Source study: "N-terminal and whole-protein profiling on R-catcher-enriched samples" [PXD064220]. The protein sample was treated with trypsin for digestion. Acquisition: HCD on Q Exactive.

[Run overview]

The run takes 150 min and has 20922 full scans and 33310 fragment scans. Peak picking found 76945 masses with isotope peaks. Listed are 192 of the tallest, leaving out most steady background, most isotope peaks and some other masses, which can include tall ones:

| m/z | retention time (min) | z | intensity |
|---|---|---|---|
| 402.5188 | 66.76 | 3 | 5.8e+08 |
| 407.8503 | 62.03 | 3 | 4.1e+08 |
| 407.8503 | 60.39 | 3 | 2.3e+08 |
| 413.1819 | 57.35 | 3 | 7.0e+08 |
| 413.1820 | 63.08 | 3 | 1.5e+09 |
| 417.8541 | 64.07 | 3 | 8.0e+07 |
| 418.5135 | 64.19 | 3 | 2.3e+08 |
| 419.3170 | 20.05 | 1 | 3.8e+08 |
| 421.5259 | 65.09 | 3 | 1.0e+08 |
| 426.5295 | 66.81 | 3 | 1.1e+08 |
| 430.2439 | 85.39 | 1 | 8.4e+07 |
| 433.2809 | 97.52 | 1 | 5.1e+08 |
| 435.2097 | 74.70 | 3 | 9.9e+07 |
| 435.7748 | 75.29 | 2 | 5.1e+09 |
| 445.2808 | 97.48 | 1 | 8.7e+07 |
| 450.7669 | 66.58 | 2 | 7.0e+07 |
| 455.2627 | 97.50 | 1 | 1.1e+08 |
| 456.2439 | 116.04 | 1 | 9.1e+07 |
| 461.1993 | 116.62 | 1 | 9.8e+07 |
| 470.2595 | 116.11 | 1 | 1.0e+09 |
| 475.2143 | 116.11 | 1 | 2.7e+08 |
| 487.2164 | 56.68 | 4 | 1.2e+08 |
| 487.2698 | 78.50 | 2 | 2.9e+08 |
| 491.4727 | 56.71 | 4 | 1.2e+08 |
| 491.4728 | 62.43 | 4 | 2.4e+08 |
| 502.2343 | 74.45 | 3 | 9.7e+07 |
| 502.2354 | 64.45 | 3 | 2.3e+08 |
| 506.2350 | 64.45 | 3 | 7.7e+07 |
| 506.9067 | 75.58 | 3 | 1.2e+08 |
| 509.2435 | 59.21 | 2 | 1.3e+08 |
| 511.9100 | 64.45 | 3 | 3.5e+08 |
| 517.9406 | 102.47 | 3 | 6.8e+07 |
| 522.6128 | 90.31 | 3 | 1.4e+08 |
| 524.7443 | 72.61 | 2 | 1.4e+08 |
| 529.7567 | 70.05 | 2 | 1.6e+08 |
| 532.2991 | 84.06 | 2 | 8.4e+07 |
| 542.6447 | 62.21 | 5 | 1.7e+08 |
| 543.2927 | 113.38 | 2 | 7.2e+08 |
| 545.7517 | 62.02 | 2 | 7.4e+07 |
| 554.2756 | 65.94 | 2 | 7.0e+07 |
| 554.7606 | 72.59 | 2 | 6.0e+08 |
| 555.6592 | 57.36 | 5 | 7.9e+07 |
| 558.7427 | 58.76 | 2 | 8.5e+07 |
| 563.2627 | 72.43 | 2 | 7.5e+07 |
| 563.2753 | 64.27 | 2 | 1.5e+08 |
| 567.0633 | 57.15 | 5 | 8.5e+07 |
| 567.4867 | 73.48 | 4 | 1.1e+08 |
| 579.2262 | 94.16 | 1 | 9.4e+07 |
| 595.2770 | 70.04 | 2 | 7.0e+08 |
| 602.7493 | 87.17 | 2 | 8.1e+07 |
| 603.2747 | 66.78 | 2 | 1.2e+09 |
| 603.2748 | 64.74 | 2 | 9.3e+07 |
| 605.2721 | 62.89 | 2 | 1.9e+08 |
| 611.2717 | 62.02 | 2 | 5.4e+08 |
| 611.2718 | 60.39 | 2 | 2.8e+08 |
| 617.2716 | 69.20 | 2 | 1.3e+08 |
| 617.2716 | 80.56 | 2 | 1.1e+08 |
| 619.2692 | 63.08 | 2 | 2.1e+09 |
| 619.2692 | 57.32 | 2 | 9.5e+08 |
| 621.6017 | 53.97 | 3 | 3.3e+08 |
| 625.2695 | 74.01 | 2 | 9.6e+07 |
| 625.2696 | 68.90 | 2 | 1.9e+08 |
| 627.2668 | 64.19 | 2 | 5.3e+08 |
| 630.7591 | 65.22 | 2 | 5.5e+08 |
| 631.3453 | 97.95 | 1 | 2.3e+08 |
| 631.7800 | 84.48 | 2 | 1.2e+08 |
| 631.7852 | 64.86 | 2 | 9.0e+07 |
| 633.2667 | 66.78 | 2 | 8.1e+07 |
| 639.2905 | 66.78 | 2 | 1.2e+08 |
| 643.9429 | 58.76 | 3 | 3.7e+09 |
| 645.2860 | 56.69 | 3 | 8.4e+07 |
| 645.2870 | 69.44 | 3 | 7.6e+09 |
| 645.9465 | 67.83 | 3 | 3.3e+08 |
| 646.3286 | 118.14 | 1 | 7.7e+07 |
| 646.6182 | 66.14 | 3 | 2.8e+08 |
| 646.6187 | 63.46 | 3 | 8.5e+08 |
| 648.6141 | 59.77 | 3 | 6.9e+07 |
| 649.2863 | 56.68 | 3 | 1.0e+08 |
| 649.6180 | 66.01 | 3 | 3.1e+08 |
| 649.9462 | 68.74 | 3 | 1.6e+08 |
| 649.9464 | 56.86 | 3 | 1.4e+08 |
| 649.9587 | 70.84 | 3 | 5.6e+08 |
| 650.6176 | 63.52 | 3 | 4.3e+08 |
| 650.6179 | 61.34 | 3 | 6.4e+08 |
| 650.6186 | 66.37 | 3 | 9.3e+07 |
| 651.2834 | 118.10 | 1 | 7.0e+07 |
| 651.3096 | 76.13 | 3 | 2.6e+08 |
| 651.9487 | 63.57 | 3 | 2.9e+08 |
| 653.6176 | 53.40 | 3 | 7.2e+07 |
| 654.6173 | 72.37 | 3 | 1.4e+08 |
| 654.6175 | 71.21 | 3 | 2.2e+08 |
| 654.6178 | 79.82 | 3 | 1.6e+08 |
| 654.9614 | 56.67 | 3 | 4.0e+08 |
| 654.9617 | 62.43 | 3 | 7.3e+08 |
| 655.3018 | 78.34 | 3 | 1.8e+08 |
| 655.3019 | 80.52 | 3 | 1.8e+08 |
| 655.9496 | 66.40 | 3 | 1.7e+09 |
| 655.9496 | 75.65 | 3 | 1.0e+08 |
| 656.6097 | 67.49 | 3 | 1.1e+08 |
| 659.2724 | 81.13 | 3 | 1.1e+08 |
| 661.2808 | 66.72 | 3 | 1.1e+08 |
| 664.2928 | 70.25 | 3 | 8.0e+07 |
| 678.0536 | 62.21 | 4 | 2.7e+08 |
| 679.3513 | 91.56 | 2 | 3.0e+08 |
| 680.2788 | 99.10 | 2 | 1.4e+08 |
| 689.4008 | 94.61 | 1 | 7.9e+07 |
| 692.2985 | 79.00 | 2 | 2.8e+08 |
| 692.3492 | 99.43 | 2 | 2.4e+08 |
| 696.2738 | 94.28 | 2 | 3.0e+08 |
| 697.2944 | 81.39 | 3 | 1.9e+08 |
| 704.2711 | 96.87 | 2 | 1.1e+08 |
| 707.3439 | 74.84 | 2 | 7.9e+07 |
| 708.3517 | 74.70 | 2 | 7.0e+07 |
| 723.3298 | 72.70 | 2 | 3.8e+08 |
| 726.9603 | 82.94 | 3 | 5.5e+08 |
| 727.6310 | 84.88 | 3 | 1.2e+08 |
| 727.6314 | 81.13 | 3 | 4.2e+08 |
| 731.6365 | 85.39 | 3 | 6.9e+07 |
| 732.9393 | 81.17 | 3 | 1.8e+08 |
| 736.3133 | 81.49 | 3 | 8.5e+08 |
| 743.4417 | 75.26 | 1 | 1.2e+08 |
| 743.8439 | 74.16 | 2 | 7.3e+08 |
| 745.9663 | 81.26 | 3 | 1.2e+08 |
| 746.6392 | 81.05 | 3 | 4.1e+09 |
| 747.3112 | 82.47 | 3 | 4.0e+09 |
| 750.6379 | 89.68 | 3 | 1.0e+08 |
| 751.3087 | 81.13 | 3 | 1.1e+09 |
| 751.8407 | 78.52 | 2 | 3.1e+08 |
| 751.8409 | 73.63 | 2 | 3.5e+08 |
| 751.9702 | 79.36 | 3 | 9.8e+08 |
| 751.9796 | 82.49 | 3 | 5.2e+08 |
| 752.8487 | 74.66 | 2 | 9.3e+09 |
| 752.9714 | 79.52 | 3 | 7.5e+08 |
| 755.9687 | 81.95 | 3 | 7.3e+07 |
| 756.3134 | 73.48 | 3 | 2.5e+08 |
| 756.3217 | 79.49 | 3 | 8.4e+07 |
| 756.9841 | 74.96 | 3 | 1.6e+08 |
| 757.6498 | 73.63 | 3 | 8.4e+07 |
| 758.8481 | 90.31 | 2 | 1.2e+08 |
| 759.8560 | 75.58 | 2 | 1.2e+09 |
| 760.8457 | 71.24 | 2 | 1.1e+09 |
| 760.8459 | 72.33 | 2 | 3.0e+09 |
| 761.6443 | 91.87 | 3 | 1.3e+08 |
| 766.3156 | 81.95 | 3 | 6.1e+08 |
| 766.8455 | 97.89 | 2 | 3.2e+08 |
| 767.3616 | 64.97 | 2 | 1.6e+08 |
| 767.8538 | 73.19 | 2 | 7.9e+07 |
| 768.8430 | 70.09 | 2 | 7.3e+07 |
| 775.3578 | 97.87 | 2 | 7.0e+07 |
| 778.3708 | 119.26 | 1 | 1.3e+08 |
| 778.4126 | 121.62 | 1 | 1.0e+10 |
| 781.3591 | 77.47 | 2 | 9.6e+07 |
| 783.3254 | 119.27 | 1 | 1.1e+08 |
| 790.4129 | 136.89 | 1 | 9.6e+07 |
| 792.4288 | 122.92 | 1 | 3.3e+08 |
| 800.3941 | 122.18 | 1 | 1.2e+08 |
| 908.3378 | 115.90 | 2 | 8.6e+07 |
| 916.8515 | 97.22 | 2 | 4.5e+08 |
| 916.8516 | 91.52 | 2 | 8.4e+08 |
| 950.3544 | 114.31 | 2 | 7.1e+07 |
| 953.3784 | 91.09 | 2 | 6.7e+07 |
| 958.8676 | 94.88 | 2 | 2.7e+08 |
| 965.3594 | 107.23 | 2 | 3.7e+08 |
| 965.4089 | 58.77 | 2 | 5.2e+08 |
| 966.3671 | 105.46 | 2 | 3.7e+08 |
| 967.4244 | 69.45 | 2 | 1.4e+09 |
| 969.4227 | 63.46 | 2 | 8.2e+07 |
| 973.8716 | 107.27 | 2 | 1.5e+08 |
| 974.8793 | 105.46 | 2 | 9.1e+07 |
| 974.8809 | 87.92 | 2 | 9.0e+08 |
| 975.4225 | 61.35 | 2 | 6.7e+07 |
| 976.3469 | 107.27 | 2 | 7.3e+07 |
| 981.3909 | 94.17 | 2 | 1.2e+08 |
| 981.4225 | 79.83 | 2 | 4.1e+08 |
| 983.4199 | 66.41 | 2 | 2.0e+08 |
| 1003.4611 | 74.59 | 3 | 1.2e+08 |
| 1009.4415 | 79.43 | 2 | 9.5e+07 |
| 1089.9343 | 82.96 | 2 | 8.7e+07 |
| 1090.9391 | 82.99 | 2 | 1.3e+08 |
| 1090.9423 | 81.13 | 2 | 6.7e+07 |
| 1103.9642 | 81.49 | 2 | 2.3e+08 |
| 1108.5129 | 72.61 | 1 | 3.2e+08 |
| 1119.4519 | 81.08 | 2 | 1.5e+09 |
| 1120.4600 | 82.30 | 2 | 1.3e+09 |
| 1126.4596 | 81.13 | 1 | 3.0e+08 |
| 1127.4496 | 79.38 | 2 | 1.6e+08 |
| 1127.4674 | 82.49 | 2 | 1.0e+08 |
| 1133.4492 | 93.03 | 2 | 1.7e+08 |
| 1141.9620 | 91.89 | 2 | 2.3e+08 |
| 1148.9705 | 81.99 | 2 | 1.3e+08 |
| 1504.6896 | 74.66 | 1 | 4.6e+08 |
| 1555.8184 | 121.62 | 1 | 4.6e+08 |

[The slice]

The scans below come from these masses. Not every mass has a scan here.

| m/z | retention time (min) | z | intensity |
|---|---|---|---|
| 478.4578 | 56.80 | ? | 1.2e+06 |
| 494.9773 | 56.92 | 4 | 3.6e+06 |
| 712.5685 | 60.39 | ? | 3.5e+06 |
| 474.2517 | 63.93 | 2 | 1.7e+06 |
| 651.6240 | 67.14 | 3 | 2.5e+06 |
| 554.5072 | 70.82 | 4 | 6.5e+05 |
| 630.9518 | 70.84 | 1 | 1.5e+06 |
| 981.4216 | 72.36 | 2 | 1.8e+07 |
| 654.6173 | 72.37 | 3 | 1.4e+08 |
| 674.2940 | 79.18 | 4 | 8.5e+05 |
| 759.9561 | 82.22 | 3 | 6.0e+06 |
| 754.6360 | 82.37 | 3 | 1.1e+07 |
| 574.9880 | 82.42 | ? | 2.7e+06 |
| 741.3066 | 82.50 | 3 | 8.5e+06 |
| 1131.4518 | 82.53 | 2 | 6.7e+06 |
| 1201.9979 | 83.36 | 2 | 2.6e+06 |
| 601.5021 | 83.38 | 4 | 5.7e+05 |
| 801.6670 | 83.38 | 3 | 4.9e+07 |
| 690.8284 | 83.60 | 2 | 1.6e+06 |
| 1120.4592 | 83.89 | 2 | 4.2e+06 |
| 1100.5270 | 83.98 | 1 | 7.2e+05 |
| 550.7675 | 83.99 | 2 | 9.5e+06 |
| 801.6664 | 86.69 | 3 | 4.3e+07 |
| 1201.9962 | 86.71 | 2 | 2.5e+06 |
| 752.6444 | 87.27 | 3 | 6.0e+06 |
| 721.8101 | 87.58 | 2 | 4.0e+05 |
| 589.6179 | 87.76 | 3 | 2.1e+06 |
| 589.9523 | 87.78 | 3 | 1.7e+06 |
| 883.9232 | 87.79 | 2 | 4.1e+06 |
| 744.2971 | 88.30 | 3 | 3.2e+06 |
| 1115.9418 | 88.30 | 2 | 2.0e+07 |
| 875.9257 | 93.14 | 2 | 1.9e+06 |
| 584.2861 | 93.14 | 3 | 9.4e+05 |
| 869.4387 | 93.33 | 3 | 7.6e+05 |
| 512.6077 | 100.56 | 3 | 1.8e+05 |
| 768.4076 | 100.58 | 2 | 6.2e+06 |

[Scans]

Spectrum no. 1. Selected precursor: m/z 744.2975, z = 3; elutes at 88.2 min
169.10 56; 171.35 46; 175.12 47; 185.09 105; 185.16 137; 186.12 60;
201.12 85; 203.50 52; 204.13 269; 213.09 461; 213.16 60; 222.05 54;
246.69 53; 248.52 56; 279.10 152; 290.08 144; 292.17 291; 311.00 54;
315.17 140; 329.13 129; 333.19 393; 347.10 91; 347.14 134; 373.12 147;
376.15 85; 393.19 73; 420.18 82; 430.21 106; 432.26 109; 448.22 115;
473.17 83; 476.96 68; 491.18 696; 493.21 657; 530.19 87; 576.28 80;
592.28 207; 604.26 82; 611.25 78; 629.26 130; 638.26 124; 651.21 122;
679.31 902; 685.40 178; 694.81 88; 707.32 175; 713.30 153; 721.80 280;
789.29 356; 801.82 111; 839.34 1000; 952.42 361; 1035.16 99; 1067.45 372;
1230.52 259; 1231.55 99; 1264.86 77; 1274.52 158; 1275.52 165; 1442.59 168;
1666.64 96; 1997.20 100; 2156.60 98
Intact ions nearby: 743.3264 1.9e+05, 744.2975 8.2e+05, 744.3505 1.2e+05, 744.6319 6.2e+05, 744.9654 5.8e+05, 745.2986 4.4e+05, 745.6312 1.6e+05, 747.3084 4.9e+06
Leading candidate: YKC(+47.98)SVC(+57.02)PDYDLC(+57.02)SVC(+57.02)EGK
Conf.: 0.85
Identified fragments: 839.34: y(7) | 679.31: y(6) | 491.18: int(PDYD) | 493.21: y(4) | 213.09: int(PD) | 1067.45: y(9) | 952.42: y(8) | 789.29: b(6) | 292.17: b(2) | 721.80: y(12)++ | 204.13: y(2) | 1230.52: y(10) | 592.28: y(5) | 1442.59: y(12) | 279.10: int(DY) | 373.12: int(C(+57.02)PD) | 290.08: int(C(+57.02)E) | 315.17: y(3)-H2O | 347.14: int(SVC(+57.02)) | 629.26: b(5) | 329.13: int(SVC(+57.02)-H2O) | 801.82: y(13)++ | 185.09: int(PD-CO) | 347.10: int(C(+57.02)EG) | 530.19: b(4) | 376.15: int(PDY) | 604.26: int(PDYDL) | 420.18: y(7)++ | 611.25: b(5)-H2O | 186.12: y(2)-H2O

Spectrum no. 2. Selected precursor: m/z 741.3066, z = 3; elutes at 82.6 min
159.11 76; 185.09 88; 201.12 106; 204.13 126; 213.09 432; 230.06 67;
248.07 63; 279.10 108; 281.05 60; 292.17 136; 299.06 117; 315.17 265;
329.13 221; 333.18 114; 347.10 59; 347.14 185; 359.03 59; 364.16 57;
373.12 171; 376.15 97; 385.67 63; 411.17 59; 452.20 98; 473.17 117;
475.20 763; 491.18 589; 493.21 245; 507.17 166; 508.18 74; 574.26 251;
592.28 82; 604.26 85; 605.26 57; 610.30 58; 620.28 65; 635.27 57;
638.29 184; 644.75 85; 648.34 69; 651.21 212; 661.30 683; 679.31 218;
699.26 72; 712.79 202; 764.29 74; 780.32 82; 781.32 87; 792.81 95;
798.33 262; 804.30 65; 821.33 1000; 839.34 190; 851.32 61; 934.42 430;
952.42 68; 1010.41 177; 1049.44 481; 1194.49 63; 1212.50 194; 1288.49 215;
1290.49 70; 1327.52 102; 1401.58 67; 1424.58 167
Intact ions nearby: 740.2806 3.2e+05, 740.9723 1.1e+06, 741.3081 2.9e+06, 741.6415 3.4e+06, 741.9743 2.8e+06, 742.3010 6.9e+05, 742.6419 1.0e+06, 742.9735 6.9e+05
Leading candidate: none found

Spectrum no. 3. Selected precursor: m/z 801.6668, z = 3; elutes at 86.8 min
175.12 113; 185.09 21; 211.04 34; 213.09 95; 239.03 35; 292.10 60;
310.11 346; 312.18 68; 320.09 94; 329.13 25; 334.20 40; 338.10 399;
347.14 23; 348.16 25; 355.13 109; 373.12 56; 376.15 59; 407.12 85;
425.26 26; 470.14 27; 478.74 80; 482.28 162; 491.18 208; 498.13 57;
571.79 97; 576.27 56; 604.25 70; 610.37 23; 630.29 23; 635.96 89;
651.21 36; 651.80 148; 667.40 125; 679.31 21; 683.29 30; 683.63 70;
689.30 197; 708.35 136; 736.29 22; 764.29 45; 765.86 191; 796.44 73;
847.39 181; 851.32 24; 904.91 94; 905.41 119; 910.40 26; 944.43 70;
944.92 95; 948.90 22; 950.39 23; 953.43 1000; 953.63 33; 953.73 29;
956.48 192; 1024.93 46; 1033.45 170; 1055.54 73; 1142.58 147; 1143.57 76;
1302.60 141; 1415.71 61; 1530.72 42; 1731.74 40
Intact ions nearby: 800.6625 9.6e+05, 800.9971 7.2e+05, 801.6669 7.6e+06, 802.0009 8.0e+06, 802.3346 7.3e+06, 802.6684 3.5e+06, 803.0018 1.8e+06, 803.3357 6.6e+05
Leading candidate: C(+47.98)SVC(+57.02)PDYDLC(+57.02)SVC(+57.02)EGKGLHR
Conf.: 0.85
Identified fragments: 953.43: y(16)++ | 338.10: b(3) | 310.11: a(3) | 491.18: int(PDYD) | 689.30: y(17)+++ | 956.48: y(8) | 765.86: y(13)++ | 847.39: y(14)++ | 1033.45: y(17)++ | 482.28: y(4) | 651.80: y(11)++ | 1142.58: y(10) | 1302.60: y(11) | 708.35: y(12)++ | 667.40: y(6) | 905.41: y(15)++ 13C | 175.12: y(1) | 571.79: y(10)++ | 213.09: int(PD) | 944.92: y(16)-NH3++ | 904.91: y(15)++ | 320.09: b(3)-H2O | 478.74: y(8)++ | 796.44: y(7) | 1055.54: y(9) | 944.43: y(16)-H2O++ | 312.18: y(2) | 1415.71: y(12) | 376.15: int(PDY) | 498.13: b(4) | 373.12: int(C(+57.02)PD) | 1024.93: y(17)-NH3++ | 764.29: int(PDYDLC(+57.02)) | 1530.72: y(13) | 334.20: y(6)++ | 239.03: b(2) | 211.04: a(2) | 470.14: a(4) | 425.26: y(3) | 329.13: int(SVC(+57.02)-H2O) | 610.37: y(5) | 347.14: int(SVC(+57.02)) | 185.09: int(PD-CO)

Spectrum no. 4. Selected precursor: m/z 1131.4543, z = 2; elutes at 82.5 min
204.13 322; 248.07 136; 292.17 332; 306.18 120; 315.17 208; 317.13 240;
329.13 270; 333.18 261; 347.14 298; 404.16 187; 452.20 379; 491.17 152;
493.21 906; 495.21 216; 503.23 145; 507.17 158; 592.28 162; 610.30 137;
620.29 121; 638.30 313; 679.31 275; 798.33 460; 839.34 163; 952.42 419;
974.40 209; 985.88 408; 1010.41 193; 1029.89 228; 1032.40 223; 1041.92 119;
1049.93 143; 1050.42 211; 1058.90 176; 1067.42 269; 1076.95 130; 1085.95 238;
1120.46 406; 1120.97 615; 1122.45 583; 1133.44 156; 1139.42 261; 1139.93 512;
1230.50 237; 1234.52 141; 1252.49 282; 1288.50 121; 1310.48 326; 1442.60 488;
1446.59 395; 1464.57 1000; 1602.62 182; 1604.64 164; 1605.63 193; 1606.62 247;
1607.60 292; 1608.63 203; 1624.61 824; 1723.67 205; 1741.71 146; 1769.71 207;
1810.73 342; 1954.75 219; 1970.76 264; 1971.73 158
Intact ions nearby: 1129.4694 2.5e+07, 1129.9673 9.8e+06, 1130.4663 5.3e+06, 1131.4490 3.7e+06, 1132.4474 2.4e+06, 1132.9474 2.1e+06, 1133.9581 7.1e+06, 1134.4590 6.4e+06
Compared with scan 1, this peptide measures about 31.02 Da heavier. Recurring here: that scan's b(2), y(2), y(4), y(5), y(6), y(7) and y(8).
Leading candidate: YKC(+57.02)SVC(+57.02)PDYDLC(+57.02)SVC(+57.02)EGK with a sodium ion in place of a proton (+21.982 Da) (unlocalised)
Conf.: 0.90
Identified fragments: 1464.57: y(12) | 493.21: y(4) | 1624.61: y(13) | 1122.45: precursor-H2O++ | 798.33: b(6) | 952.42: y(8) | 985.88: y(16)++ | 452.20: b(3) | 292.17: b(2) | 1310.48: b(10) | 204.13: y(2) | 638.30: b(5) | 347.14: int(C(+57.02)SV) | 1252.49: y(10) | 679.31: y(6) | 329.13: int(C(+57.02)SV-H2O) | 1970.76: y(16) | 333.18: y(3) | 1029.89: b(16)++ | 1050.42: y(17)++ 13C | 315.17: y(3)-H2O | 1769.71: b(14) | 1723.67: y(14) | 1010.41: b(8) | 839.34: y(7) | 592.28: y(5) | 507.17: int(C(+57.02)SVC(+57.02)) | 1741.71: a(14) | 1049.93: y(17)++ | 610.30: a(5) | 248.07: int(C(+57.02)S) | 620.29: b(5)-H2O

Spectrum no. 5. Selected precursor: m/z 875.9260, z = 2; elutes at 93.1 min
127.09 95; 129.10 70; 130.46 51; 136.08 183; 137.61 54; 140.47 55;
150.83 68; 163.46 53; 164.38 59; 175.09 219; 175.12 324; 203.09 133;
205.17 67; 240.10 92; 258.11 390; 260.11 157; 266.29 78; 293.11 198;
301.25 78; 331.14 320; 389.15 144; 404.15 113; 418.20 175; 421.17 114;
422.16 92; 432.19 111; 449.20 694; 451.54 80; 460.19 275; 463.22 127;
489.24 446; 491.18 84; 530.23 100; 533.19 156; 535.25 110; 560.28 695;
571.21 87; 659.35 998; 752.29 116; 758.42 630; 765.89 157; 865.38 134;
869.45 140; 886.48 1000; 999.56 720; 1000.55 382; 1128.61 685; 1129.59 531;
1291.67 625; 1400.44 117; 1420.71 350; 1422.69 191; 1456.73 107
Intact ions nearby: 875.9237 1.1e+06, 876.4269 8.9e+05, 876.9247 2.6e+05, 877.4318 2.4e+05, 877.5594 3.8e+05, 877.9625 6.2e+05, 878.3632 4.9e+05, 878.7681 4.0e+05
Leading candidate: AMQEYELQVVAAQDR
Conf.: 0.99
Identified fragments: 886.48: y(8) | 659.35: y(6) | 999.56: y(9) | 560.28: y(5) | 1128.61: y(10) | 758.42: y(7) | 1291.67: y(11) | 489.24: y(4) | 258.11: int(QE) | 1420.71: y(12) | 175.12: y(1) | 331.14: b(3) | 460.19: b(4) | 175.09: a(2) | 293.11: int(EY) | 136.08: imm. Y | 418.20: y(3) | 765.89: y(13)-H2O++ | 260.11: int(MQ) | 389.15: int(MQE) | 869.45: y(8)-NH3 | 865.38: b(7) | 203.09: b(2) | 752.29: b(6) | 432.19: a(4) | 240.10: int(QE-H2O)

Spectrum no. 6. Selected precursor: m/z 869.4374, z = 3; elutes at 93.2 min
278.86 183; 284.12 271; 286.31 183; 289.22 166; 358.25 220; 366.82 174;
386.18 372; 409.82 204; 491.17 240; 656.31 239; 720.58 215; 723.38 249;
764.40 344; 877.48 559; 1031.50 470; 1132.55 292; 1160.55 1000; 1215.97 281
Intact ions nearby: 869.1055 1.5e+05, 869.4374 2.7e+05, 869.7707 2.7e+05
Leading candidate: YSNRLYAYEPADTALLLDNM(+15.99)KK with an M+1 precursor
Conf.: 0.60
Identified fragments: 1160.55: b(9) | 877.48: y(7) | 1031.50: b(8) | 764.40: y(6) | 1132.55: a(9) | 284.12: int(PAD) | 723.38: y(13)++ | 656.31: b(11)-NH3++ | 358.25: y(3)-CH4SO

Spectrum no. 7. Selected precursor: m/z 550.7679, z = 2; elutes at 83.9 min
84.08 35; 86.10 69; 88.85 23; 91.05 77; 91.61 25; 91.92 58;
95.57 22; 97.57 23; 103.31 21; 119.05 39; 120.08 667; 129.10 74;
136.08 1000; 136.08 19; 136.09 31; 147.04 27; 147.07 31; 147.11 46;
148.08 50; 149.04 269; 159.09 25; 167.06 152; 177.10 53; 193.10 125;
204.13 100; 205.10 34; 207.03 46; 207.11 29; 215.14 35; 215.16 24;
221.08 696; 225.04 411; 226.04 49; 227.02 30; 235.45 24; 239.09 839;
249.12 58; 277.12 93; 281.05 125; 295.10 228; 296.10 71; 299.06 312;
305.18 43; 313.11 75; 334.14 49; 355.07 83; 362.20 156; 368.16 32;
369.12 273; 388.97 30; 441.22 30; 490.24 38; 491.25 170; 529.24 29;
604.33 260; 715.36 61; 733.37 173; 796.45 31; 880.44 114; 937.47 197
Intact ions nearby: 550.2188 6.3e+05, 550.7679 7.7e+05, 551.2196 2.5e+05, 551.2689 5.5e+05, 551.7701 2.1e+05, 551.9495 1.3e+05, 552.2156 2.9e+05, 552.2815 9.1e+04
Leading candidate: YGFEIEGTGK
Conf.: 0.99
Identified fragments: 136.08: imm. Y | 120.08: imm. F | 604.33: y(6) | 937.47: y(9) | 733.37: y(7) | 491.25: y(5) | 362.20: y(4) | 193.10: a(2) | 880.44: y(8) | 204.13: y(2) | 277.12: int(FE) | 129.10: y(1)-H2O | 86.10: imm. L/I | 715.36: y(7)-H2O | 249.12: int(FE-CO) | 177.10: int(GF-CO) | 334.14: int(GFE) | 147.11: y(1) | 305.18: y(3) | 84.08: imm. K-NH3 | 205.10: int(GF) | 368.16: b(3)

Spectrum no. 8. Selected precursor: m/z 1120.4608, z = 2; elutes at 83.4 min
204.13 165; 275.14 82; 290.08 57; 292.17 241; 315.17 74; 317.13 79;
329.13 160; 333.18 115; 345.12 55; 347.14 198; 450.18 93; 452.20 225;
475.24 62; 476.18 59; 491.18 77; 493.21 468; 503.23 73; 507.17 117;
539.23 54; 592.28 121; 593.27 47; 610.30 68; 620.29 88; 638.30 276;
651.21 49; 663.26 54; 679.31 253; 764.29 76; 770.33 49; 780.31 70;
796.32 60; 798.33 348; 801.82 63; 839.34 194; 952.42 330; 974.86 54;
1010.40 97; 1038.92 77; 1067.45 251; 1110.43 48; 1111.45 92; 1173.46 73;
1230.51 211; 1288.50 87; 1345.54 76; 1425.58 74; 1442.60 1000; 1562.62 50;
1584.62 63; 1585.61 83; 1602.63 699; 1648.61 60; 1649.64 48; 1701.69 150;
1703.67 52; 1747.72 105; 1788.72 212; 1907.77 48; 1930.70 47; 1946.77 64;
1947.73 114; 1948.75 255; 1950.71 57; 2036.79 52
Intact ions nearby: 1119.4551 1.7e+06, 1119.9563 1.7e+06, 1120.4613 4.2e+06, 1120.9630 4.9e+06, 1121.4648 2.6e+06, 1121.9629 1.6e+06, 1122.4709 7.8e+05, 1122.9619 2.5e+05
Against scan 1, the neutral mass is about 9.04 Da heavier. The peaks in common include scan 1's y(5), y(6), y(7), y(8), y(9), y(10), y(12) and y(13)++. Moved by the same mass: scan 1's b(4) to 539.23, b(5) to 638.30, b(6) to 798.33.
Leading candidate: YKC(+57.02)SVC(+57.02)PDYDLC(+57.02)SVC(+57.02)EGK
Conf.: 0.99
Identified fragments: 1442.60: y(12) | 1602.63: y(13) | 493.21: y(4) | 798.33: b(6) | 952.42: y(8) | 638.30: b(5) | 1948.75: y(16) | 679.31: y(6) | 1067.45: y(9) | 292.17: b(2) | 452.20: b(3) | 1788.72: y(15) | 1230.51: y(10) | 347.14: int(C(+57.02)SV) | 839.34: y(7) | 204.13: y(2) | 329.13: int(C(+57.02)SV-H2O) | 1701.69: y(14) | 592.28: y(5) | 507.17: int(C(+57.02)SVC(+57.02)) | 333.18: y(3) | 1747.72: b(14) | 1010.40: b(8) | 1111.45: precursor-H2O++ | 620.29: b(5)-H2O | 1288.50: b(10) | 1585.61: y(13)-NH3 | 275.14: b(2)-NH3 | 1038.92: y(17)++ | 491.18: int(PDYD) | 764.29: int(PDYDLC(+57.02)) | 1345.54: y(11) | 315.17: y(3)-H2O | 1425.58: y(12)-NH3 | 1173.46: b(9) | 780.31: b(6)-H2O | 610.30: a(5) | 801.82: y(13)++ | 1584.62: y(13)-H2O | 476.18: y(4)-NH3 | 290.08: int(C(+57.02)E) | 539.23: b(4) | 2036.79: b(16) | 770.33: a(6)

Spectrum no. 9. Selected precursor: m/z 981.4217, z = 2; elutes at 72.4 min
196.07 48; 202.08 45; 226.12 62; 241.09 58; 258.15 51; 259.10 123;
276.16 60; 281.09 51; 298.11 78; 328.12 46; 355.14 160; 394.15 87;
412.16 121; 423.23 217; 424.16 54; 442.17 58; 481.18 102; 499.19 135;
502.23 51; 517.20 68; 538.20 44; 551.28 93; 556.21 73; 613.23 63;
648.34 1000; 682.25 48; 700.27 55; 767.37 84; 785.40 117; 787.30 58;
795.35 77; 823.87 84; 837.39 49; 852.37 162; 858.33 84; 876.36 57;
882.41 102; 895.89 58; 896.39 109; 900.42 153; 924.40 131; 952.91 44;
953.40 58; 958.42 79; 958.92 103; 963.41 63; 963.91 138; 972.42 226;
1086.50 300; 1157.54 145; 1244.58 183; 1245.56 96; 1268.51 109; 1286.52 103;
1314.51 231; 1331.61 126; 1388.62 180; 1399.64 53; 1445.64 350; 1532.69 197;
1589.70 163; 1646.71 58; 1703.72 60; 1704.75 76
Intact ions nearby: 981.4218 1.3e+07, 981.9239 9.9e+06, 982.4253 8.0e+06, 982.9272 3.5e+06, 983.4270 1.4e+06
Leading candidate: GGSGGGGSISGGGYGSGGGSGGRYG
Conf.: 0.90
Identified fragments: 1445.64: y(17) | 972.42: precursor-H2O++ | 1532.69: y(18) | 1589.70: y(19) | 852.37: y(21)++ | 355.14: b(6)-H2O | 499.19: b(8)-H2O | 924.40: y(23)++ | 259.10: b(4) | 412.16: b(7)-H2O | 823.87: y(20)++ | 298.11: b(5)-H2O | 795.35: y(19)++ | 517.20: b(8) | 1703.72: y(21) | 241.09: b(4)-H2O | 1646.71: y(20) | 258.15: int(GSI) | 202.08: b(3) | 952.91: y(24)++

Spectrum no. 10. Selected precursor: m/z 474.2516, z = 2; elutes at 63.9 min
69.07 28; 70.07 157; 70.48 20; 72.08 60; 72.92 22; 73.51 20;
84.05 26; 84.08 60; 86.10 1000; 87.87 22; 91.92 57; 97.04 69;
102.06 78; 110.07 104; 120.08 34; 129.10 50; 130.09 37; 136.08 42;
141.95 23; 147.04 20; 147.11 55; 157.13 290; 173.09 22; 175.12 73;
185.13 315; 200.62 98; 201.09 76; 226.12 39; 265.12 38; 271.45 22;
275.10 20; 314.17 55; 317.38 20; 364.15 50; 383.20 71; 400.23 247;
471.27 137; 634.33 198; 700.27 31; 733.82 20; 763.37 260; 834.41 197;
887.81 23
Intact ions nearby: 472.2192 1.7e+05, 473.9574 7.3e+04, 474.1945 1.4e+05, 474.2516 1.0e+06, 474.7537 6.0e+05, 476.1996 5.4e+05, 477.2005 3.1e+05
Leading candidate: IAEYAPGAR
Conf.: 0.99
Identified fragments: 86.10: imm. L/I | 185.13: b(2) | 157.13: a(2) | 763.37: y(7) | 400.23: y(4) | 634.33: y(6) | 834.41: y(8) | 70.07: imm. P | 471.27: y(5) | 200.62: y(4)++ | 102.06: imm. E | 201.09: int(AE) | 175.12: y(1) | 383.20: y(4)-NH3 | 314.17: b(3) | 364.15: int(AEY) | 136.08: imm. Y | 226.12: int(APG) | 84.05: imm. E-H2O | 173.09: int(AE-CO)

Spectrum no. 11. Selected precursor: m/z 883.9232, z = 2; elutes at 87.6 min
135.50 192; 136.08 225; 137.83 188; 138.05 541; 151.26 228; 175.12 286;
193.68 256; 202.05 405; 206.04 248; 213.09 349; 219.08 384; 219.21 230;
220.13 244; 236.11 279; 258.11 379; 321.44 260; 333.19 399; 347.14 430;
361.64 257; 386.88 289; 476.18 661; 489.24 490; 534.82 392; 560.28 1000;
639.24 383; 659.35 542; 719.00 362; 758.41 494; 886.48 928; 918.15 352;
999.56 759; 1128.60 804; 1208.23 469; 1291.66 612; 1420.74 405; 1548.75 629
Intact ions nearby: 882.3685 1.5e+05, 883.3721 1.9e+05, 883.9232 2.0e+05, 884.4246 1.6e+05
Against scan 5, the neutral mass is about 15.99 Da heavier. The peaks in common include that scan's y(4), y(5), y(6), y(7), y(8), y(9), y(10) and y(11). Shifted by that mass: scan 5's b(2) to 219.08, b(3) to 347.14, b(4) to 476.18.
Leading candidate: AM(+15.99)QEYELQVVAAQDR
Conf.: 0.99
Identified fragments: 560.28: y(5) | 886.48: y(8) | 1128.60: y(10) | 999.56: y(9) | 476.18: b(4) | 1548.75: y(13) | 1291.66: y(11) | 659.35: y(6) | 758.41: y(7) | 489.24: y(4) | 347.14: b(3) | 219.08: b(2) | 639.24: b(5) | 258.11: int(QE) | 175.12: y(1) | 136.08: imm. Y

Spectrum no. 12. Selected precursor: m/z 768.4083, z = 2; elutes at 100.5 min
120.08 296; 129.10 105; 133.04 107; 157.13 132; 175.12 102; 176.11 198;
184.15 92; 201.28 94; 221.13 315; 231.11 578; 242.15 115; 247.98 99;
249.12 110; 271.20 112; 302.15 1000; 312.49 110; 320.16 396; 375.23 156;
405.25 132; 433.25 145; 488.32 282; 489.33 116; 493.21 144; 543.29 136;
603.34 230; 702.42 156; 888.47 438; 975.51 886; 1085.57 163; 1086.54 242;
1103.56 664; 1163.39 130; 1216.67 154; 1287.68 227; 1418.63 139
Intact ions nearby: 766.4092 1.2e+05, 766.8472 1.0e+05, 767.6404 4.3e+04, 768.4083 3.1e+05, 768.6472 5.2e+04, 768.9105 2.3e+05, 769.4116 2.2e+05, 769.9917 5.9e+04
Leading candidate: FTALQSGEVDLLSR
Conf.: 0.99
Identified fragments: 302.15: b(3)-H2O | 975.51: y(9) | 1103.56: y(10) | 231.11: b(2)-H2O | 888.47: y(8) | 320.16: b(3) | 221.13: a(2) | 120.08: imm. F | 488.32: y(4) | 1086.54: y(10)-NH3 | 603.34: y(5) | 1287.68: y(12) | 375.23: y(3) | 702.42: y(6) | 433.25: b(4) | 543.29: b(5)-H2O | 405.25: a(4) | 242.15: int(LQ) | 249.12: b(2) | 175.12: y(1)

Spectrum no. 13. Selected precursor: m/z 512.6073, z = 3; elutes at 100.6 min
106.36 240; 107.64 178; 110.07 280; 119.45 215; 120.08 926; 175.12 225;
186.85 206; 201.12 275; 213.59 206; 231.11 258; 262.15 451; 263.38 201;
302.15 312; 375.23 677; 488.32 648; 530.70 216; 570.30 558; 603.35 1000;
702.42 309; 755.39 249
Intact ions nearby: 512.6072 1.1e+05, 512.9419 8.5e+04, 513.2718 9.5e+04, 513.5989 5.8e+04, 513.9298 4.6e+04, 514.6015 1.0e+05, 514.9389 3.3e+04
The same neutral mass as scan 12, in a different charge state and at about the same time. Shared peaks include scan 12's y(1), y(3), y(4), y(5) and y(6).
Leading candidate: FTALQSGEVDLLSR
Conf.: 0.90
Identified fragments: 603.35: y(5) | 120.08: imm. F | 375.23: y(3) | 488.32: y(4) | 262.15: y(2) | 302.15: b(3)-H2O | 702.42: y(6) | 201.12: int(LS) | 231.11: b(2)-H2O | 175.12: y(1)

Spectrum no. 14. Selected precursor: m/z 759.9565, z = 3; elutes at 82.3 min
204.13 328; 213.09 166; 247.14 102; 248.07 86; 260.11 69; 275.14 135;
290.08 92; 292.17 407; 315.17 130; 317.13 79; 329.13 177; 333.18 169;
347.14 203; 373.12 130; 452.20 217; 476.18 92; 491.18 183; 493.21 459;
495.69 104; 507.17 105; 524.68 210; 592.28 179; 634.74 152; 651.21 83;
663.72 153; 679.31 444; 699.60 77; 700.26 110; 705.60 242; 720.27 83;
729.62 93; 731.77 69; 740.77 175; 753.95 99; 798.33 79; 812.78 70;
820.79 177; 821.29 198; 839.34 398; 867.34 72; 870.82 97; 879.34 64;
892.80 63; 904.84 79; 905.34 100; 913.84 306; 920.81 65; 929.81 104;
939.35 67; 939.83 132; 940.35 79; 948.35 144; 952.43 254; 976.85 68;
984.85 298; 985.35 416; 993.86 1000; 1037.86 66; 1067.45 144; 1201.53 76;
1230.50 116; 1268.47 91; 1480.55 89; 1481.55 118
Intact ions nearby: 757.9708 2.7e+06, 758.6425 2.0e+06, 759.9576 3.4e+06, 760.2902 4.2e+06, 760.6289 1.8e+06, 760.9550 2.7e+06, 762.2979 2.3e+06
Against scan 8, this peptide measures about 37.94 Da heavier. Recurring here: that scan's b(6), y(2), y(4), y(5), y(6), y(7), y(8) and y(9). Shifted by that mass, divided by the ion's charge: scan 8's y(12) to 1480.55, y(13)++ to 820.79.
Leading candidate: YKC(+57.02)SVC(+57.02)PDYDLC(+57.02)SVC(+57.02)EGK with a calcium ion in place of two protons (+37.947 Da) (unlocalised)
Conf.: 0.90
Identified fragments: 993.86: y(16)++ | 493.21: y(4) | 679.31: y(6) | 985.35: y(16)-NH3++ | 292.17: b(2) | 839.34: y(7) | 204.13: y(2) | 913.84: y(15)++ | 984.85: y(16)-H2O++ | 952.43: y(8) | 705.60: y(17)+++ | 452.20: b(3) | 524.68: b(8)++ | 347.14: int(C(+57.02)SV) | 821.29: y(13)++ 13C | 592.28: y(5) | 329.13: int(C(+57.02)SV-H2O) | 820.79: y(13)++ | 740.77: y(12)++ | 663.72: b(10)++ | 1067.45: y(9) | 275.14: b(2)-NH3 | 315.17: y(3)-H2O | 1481.55: y(12) 13C | 507.17: int(C(+57.02)SVC(+57.02)) | 905.34: y(15)-H2O++ 13C | 753.95: precursor-H2O+++ | 476.18: y(4)-NH3 | 290.08: int(C(+57.02)E) | 1480.55: y(12) | 248.07: int(C(+57.02)S) | 720.27: b(11)++ | 798.33: b(6) | 904.84: y(15)-H2O++ | 731.77: y(12)-H2O++ | 260.11: int(VC(+57.02)) | 1037.86: b(16)++

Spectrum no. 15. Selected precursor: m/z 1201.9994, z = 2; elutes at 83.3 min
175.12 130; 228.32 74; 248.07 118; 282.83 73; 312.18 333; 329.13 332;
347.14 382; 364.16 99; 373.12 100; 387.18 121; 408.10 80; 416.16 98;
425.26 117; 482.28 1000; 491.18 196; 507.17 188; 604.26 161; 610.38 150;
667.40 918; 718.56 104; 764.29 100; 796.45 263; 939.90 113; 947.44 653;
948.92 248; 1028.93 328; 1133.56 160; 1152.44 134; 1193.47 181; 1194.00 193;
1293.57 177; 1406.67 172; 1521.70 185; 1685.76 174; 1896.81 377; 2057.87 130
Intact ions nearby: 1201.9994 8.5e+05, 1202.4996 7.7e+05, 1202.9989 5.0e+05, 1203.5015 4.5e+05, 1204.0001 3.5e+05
The same neutral mass as scan 3, in a different charge state, but 4 min earlier. A modification may sit on another residue here, which would move the fragments between the two sites. Recurring here: that scan's y(1), y(2), y(3), y(4), y(5), y(6) and y(7).
Leading candidate: C(+57.02)SVC(+57.02)PDYDLC(+57.02)SVC(+47.98)EGKGLHR
Conf.: 0.90
Identified fragments: 482.28: y(4) | 667.40: y(6) | 947.44: y(8) | 347.14: b(3) | 1896.81: y(16) | 312.18: y(2) | 329.13: b(3)-H2O | 1028.93: y(17)++ | 796.45: y(7) | 948.92: y(16)++ | 491.18: int(PDYD) | 507.17: b(4) | 1521.70: y(13) | 1193.47: precursor-NH3++ | 1293.57: y(11) | 1406.67: y(12) | 604.26: int(PDYDL) | 1133.56: y(10) | 610.38: y(5) | 175.12: y(1) | 248.07: b(2) | 425.26: y(3) | 939.90: y(16)-H2O++ | 764.29: int(PDYDLC(+57.02)) | 373.12: int(C(+57.02)PD)

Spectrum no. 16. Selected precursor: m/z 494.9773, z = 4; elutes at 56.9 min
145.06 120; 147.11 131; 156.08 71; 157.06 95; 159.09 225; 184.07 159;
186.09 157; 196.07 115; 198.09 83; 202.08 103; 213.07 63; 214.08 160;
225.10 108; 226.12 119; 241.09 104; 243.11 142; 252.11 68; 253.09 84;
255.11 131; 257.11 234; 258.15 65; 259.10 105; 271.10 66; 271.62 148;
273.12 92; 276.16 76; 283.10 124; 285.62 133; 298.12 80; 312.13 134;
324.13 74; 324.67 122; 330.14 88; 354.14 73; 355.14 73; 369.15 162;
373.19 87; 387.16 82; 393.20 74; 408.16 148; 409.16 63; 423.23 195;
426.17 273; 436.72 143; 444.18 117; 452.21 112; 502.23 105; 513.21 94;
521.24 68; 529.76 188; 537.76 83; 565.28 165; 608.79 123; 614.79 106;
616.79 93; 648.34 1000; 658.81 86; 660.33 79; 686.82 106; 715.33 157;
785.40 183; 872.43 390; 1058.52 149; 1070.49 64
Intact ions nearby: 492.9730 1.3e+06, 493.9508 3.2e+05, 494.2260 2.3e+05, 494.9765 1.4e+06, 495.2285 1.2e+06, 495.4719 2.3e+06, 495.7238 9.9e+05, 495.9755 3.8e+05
Leading candidate: WESGYNTRATNYNAGDR with an M+2 precursor
Conf.: 0.55
Identified fragments: 159.09: imm. W | 273.12: y(2)-NH3 | 330.14: y(3)-NH3 | 298.12: b(2)-H2O

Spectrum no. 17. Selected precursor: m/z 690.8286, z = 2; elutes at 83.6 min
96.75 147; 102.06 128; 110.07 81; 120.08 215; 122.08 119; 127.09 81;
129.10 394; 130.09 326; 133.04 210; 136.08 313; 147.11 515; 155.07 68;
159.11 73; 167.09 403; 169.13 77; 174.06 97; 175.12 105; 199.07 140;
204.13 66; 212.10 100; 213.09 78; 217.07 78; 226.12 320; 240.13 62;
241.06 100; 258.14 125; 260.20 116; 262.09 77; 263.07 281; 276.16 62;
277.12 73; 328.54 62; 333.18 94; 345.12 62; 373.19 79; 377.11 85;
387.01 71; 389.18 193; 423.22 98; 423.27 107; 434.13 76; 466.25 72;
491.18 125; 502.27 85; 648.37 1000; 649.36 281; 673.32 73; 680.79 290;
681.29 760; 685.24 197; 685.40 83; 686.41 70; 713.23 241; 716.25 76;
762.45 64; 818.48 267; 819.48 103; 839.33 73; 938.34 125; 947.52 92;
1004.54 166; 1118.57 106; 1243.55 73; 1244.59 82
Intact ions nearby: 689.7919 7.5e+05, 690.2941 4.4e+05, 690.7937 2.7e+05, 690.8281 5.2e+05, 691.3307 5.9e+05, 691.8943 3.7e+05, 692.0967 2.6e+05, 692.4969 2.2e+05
Leading candidate: M(+15.99)DNGEGLPQYIK
Conf.: 0.99
Identified fragments: 648.37: y(5) | 147.11: y(1) | 129.10: y(1)-H2O | 130.09: y(1)-NH3 | 136.08: imm. Y | 263.07: b(2) | 818.48: y(7) | 389.18: int(PQY) | 1004.54: y(9) | 199.07: b(2)-CH4SO | 102.06: imm. E | 260.20: y(2) | 1118.57: y(10) | 947.52: y(8) | 502.27: int(LPQY) | 377.11: b(3) | 716.25: b(7)-NH3 | 434.13: b(4)

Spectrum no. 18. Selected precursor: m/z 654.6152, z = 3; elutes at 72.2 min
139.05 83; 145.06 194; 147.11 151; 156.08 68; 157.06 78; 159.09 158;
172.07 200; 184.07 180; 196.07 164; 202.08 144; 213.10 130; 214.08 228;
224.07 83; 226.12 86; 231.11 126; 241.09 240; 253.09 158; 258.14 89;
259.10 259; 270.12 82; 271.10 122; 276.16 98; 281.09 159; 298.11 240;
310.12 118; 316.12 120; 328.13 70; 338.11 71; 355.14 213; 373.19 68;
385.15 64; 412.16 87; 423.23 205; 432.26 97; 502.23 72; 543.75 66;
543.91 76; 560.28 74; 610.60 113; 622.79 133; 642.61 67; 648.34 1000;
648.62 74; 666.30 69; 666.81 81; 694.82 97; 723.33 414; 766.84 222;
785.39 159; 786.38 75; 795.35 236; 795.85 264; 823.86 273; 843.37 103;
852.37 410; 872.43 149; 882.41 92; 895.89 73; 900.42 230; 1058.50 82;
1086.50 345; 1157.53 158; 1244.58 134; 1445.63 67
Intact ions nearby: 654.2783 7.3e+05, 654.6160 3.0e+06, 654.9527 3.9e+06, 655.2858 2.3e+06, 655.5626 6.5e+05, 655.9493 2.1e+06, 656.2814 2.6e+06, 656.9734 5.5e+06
The same neutral mass as scan 9, at another charge and at about the same time. Recurring here: scan 9's b(3), b(4), y(17), y(19)++, y(20)++ and y(21)++.
Leading candidate: GGSGGGGSISGGGYGSGGGSGGRYG
Conf.: 0.90
Identified fragments: 723.33: y(17)++ | 852.37: y(21)++ | 823.86: y(20)++ | 795.85: y(19)++ 13C | 259.10: b(4) | 241.09: b(4)-H2O | 298.11: b(5)-H2O | 795.35: y(19)++ | 766.84: y(18)++ | 355.14: b(6)-H2O | 172.07: int(GGG) | 184.07: b(3)-H2O | 202.08: b(3) | 231.11: a(4) | 316.12: b(5) | 843.37: y(21)-H2O++ | 258.14: int(GSI) | 412.16: b(7)-H2O | 648.62: precursor-H2O+++ | 1445.63: y(17)

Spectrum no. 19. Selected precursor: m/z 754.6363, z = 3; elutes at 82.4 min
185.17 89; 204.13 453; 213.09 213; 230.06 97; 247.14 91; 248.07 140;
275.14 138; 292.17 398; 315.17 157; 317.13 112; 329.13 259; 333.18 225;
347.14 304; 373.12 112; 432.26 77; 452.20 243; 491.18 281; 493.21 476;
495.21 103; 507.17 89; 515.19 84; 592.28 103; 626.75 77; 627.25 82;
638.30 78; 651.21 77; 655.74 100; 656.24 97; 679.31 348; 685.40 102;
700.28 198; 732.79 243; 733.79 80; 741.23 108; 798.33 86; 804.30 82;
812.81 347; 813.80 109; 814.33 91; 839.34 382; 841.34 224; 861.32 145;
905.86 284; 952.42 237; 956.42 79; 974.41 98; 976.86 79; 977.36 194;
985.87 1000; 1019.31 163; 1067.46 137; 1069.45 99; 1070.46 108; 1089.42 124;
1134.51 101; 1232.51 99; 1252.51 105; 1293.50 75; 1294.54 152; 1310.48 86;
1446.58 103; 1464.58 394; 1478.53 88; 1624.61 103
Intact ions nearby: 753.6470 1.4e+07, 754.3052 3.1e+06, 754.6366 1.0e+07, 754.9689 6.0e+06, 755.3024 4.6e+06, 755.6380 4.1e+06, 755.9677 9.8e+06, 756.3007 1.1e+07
The same neutral mass as scan 4, at another charge and at about the same time. Shared peaks include that scan's y(5), y(6), y(7), y(8), y(10), y(12), y(13) and y(16)++.
Leading candidate: YKC(+57.02)SVC(+57.02)PDYDLC(+57.02)SVC(+57.02)EGK with a sodium ion in place of a proton (+21.982 Da) (unlocalised)
Conf.: 0.90
Identified fragments: 985.87: y(16)++ | 493.21: y(4) | 204.13: y(2) | 292.17: b(2) | 1464.58: y(12) | 839.34: y(7) | 679.31: y(6) | 812.81: y(13)++ | 347.14: int(C(+57.02)SV) | 905.86: y(15)++ | 329.13: int(C(+57.02)SV-H2O) | 452.20: b(3) | 732.79: y(12)++ | 952.42: y(8) | 213.09: int(PD) | 700.28: y(17)+++ | 977.36: y(16)-NH3++ | 315.17: y(3)-H2O | 248.07: int(C(+57.02)S) | 275.14: b(2)-NH3 | 1089.42: y(9) | 373.12: int(C(+57.02)PD) | 1252.51: y(10) | 592.28: y(5) | 1624.61: y(13) | 1446.58: y(12)-H2O | 655.74: b(10)++ | 230.06: int(C(+57.02)S-H2O) | 507.17: int(C(+57.02)SVC(+57.02)) | 1310.48: b(10) | 798.33: b(6) | 804.30: y(13)-NH3++ | 976.86: y(16)-H2O++ | 638.30: b(5) | 626.75: y(10)++

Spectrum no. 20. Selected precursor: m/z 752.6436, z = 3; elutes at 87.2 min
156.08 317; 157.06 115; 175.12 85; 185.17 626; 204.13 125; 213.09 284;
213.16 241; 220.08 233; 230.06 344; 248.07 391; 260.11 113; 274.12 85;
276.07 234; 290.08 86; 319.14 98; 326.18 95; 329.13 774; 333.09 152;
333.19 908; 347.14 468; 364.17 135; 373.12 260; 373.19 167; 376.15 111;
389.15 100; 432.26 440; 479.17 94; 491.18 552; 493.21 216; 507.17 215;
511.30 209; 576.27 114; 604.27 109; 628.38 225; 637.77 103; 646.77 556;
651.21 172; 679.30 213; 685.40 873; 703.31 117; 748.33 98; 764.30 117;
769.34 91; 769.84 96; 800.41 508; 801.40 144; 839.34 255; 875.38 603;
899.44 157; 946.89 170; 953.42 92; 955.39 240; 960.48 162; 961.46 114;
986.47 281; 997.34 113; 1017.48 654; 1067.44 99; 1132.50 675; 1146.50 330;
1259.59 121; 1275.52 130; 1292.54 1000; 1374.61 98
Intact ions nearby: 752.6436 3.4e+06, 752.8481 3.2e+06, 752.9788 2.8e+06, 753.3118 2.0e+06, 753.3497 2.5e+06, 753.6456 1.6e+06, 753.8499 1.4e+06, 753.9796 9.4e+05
Relative to scan 15, this peptide measures about 147.08 Da lighter. The peaks in common include that scan's b(2), b(3) and b(4). Moved by the same mass, divided by the ion's charge: that scan's y(10) to 986.47 (y(9) here), y(11) to 1146.50 (y(10) here), y(12) to 1259.59 (y(11) here), y(13) to 1374.61 (y(12) here), y(16)++ to 875.38 (y(15)++ here).
Leading candidate: C(+57.02)SVC(+57.02)PDYDLC(+57.02)SVC(+57.02)EGKGLH
Conf.: 0.99
Identified fragments: 329.13: b(3)-H2O | 875.38: y(15)++ | 491.18: int(PDYD) | 347.14: b(3) | 248.07: b(2) | 230.06: b(2)-H2O | 1146.50: y(10) | 156.08: y(1) | 986.47: y(9) | 373.12: int(C(+57.02)PD) | 955.39: y(16)++ | 220.08: a(2) | 507.17: b(4) | 511.30: y(5) | 899.44: y(8) | 1259.59: y(11) | 997.34: b(8) | 376.15: int(PDY) | 604.27: int(PDYDL) | 389.15: int(DLC(+57.02)) | 1374.61: y(12) | 319.14: a(3) | 769.84: y(13)++ 13C | 326.18: y(3) | 479.17: a(4) | 769.34: y(13)++

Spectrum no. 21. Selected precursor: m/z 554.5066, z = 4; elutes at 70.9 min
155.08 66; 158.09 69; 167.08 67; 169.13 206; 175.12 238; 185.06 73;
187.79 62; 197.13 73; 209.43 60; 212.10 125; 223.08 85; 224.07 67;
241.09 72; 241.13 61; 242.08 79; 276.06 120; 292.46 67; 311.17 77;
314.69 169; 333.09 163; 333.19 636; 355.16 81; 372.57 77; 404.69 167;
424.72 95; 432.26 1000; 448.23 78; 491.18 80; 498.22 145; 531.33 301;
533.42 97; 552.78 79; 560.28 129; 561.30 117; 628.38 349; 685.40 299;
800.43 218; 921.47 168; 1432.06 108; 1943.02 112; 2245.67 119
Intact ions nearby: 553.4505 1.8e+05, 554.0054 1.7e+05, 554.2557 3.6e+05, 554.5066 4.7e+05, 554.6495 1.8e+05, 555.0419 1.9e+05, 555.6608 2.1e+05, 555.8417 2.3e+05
Leading candidate: NM(+15.99)VHPNVIC(+57.02)DGC(+57.02)N(+0.98)GPVVGTR with an M+2 precursor
Conf.: 0.90
Identified fragments: 432.26: y(4) | 333.19: y(3) | 628.38: y(6) | 531.33: y(5) | 685.40: y(7) | 175.12: y(1) | 800.43: y(8) | 169.13: int(PV-CO) | 314.69: y(6)++ | 921.47: b(8) | 404.69: b(7)++ | 333.09: int(C(+57.02)DG) | 212.10: int(PN) | 276.06: int(C(+57.02)D) | 355.16: b(6)++ | 448.23: int(VHPN) | 311.17: int(PNV) | 197.13: int(PV) | 158.09: y(1)-NH3 | 155.08: int(GP)

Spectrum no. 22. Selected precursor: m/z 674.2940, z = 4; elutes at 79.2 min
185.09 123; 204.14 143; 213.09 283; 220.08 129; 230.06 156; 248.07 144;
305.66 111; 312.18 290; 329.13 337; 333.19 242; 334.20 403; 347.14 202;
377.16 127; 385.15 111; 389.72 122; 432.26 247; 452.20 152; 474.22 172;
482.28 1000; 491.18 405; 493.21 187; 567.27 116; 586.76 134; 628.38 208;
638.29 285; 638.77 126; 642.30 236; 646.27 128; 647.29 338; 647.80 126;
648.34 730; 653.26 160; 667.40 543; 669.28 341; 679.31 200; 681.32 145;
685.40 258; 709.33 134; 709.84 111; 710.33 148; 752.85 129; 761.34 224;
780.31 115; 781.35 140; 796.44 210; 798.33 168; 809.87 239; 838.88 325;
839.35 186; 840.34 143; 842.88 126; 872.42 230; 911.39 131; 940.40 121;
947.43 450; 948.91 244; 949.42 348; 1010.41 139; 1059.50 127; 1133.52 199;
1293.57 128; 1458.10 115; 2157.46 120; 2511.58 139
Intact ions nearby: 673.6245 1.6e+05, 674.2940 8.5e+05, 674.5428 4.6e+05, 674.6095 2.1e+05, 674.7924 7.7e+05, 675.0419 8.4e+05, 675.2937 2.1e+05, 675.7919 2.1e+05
Relative to scan 15, this peptide measures about 291.16 Da heavier. Shared peaks include that scan's y(2), y(4), y(6), y(7), y(8), y(11) and y(16)++. Moved by the same mass: scan 15's b(3) to 638.29 (b(5) here), b(4) to 798.33 (b(6) here).
Leading candidate: YKC(+57.02)SVC(+57.02)PDYDLC(+57.02)SVC(+47.98)EGKGLHR
Conf.: 0.90
Identified fragments: 482.28: y(4) | 667.40: y(6) | 947.43: y(8) | 491.18: int(PDYD) | 334.20: y(6)++ | 949.42: y(16)++ 13C | 647.29: y(11)++ | 329.13: int(C(+57.02)SV-H2O) | 312.18: y(2) | 638.29: b(5) | 213.09: int(PD) | 948.91: y(16)++ | 761.34: y(13)++ | 796.44: y(7) | 347.14: int(C(+57.02)SV) | 474.22: y(8)++ | 798.33: b(6) | 230.06: int(C(+57.02)S-H2O) | 452.20: b(3) | 248.07: int(C(+57.02)S) | 1010.41: b(8) | 220.08: int(C(+57.02)S-CO) | 1293.57: y(11) | 638.77: y(11)-NH3++ | 842.88: y(14)++ | 185.09: int(PD-CO) | 389.72: y(7)-H2O++ | 940.40: y(16)-NH3++ | 567.27: y(10)++ | 780.31: b(6)-H2O

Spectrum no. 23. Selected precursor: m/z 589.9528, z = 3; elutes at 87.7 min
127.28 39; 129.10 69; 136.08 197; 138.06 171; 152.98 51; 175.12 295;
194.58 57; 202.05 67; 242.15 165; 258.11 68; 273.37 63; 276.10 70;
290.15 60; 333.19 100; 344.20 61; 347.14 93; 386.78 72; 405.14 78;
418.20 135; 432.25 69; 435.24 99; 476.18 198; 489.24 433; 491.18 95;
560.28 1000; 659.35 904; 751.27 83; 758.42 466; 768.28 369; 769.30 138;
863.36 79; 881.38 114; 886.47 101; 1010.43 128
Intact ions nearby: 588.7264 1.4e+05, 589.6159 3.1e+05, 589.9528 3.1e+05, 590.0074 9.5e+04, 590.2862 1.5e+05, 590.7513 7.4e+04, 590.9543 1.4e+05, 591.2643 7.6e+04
Leading candidate: AM(+15.99)QEYELQVVAAQDR with an M+1 precursor
Conf.: 0.99
Identified fragments: 560.28: y(5) | 659.35: y(6) | 758.42: y(7) | 489.24: y(4) | 768.28: b(6) | 175.12: y(1) | 476.18: b(4) | 136.08: imm. Y | 242.15: int(LQ) | 418.20: y(3) | 881.38: b(7) | 886.47: y(8) | 347.14: b(3) | 863.36: b(7)-H2O | 276.10: int(M(+15.99)Q) | 258.11: int(QE) | 290.15: y(2)

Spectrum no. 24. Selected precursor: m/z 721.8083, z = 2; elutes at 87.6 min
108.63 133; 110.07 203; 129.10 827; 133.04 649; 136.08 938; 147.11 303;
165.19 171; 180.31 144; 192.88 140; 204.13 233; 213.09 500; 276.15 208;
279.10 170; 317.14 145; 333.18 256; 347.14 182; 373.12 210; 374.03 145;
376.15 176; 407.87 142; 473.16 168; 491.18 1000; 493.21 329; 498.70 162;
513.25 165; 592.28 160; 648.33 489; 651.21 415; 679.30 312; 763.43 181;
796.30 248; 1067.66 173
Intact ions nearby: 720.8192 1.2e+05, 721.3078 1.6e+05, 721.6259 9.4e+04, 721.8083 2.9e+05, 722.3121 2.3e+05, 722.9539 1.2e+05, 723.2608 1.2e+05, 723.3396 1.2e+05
Relative to scan 8, the neutral mass is about 797.30 Da lighter. The peaks in common include that scan's y(2), y(3), y(4), y(5) and y(6). Moved by the same mass: that scan's b(9) to 376.15 (b(3) here).
Leading candidate: PDYDLC(+57.02)SVC(+57.02)EGK
Conf.: 0.90
Identified fragments: 491.18: b(4) | 136.08: imm. Y | 129.10: y(1)-H2O | 133.04: imm. C(cam) | 213.09: b(2) | 493.21: y(4) | 679.30: y(6) | 147.11: y(1) | 333.18: y(3) | 204.13: y(2) | 347.14: int(C(+57.02)SV) | 376.15: b(3) | 279.10: int(DY) | 473.16: b(4)-H2O | 592.28: y(5)

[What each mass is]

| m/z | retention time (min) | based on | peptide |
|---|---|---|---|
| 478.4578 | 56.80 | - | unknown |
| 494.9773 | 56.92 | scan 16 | WESGYNTRATNYNAGDR with an M+2 precursor (uncertain) |
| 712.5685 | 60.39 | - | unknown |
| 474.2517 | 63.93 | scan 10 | IAEYAPGAR |
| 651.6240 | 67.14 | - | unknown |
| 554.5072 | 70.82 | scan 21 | NM(+15.99)VHPNVIC(+57.02)DGC(+57.02)N(+0.98)GPVVGTR with an M+2 precursor |
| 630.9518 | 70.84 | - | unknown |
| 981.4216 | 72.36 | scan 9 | GGSGGGGSISGGGYGSGGGSGGRYG |
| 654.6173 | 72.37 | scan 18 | GGSGGGGSISGGGYGSGGGSGGRYG |
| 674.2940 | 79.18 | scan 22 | YKC(+57.02)SVC(+57.02)PDYDLC(+57.02)SVC(+47.98)EGKGLHR |
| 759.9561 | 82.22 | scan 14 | YKC(+57.02)SVC(+57.02)PDYDLC(+57.02)SVC(+57.02)EGK + a calcium ion in place of two protons (+37.947 Da) (site open) |
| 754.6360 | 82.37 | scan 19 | YKC(+57.02)SVC(+57.02)PDYDLC(+57.02)SVC(+57.02)EGK, carrying a sodium ion in place of a proton (+21.982 Da) at an undetermined site |
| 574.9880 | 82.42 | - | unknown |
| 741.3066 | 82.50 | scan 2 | unknown |
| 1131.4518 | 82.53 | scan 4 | YKC(+57.02)SVC(+57.02)PDYDLC(+57.02)SVC(+57.02)EGK with a sodium ion in place of a proton (+21.982 Da) (unlocalised) |
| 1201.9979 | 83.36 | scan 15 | C(+57.02)SVC(+57.02)PDYDLC(+57.02)SVC(+47.98)EGKGLHR |
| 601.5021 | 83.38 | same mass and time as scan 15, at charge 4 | C(+57.02)SVC(+57.02)PDYDLC(+57.02)SVC(+47.98)EGKGLHR |
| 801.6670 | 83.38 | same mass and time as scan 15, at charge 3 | C(+57.02)SVC(+57.02)PDYDLC(+57.02)SVC(+47.98)EGKGLHR |
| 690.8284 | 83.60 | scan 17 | M(+15.99)DNGEGLPQYIK |
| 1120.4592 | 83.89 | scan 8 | YKC(+57.02)SVC(+57.02)PDYDLC(+57.02)SVC(+57.02)EGK |
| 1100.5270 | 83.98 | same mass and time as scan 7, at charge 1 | YGFEIEGTGK |
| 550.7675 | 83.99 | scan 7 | YGFEIEGTGK |
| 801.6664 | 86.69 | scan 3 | C(+47.98)SVC(+57.02)PDYDLC(+57.02)SVC(+57.02)EGKGLHR |
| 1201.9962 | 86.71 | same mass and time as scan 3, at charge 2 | C(+47.98)SVC(+57.02)PDYDLC(+57.02)SVC(+57.02)EGKGLHR |
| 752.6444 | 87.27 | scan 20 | C(+57.02)SVC(+57.02)PDYDLC(+57.02)SVC(+57.02)EGKGLH |
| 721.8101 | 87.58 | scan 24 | PDYDLC(+57.02)SVC(+57.02)EGK |
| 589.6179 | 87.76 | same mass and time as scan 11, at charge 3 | AM(+15.99)QEYELQVVAAQDR |
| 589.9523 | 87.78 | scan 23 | AM(+15.99)QEYELQVVAAQDR with an M+1 precursor |
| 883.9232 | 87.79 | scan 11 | AM(+15.99)QEYELQVVAAQDR |
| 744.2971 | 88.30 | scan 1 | YKC(+47.98)SVC(+57.02)PDYDLC(+57.02)SVC(+57.02)EGK |
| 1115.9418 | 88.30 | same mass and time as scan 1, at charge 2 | YKC(+47.98)SVC(+57.02)PDYDLC(+57.02)SVC(+57.02)EGK |
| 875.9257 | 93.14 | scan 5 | AMQEYELQVVAAQDR |
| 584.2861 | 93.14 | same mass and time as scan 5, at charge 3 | AMQEYELQVVAAQDR |
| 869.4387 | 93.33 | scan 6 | YSNRLYAYEPADTALLLDNM(+15.99)KK with an M+1 precursor (uncertain) |
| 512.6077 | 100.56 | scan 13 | FTALQSGEVDLLSR |
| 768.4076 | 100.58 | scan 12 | FTALQSGEVDLLSR |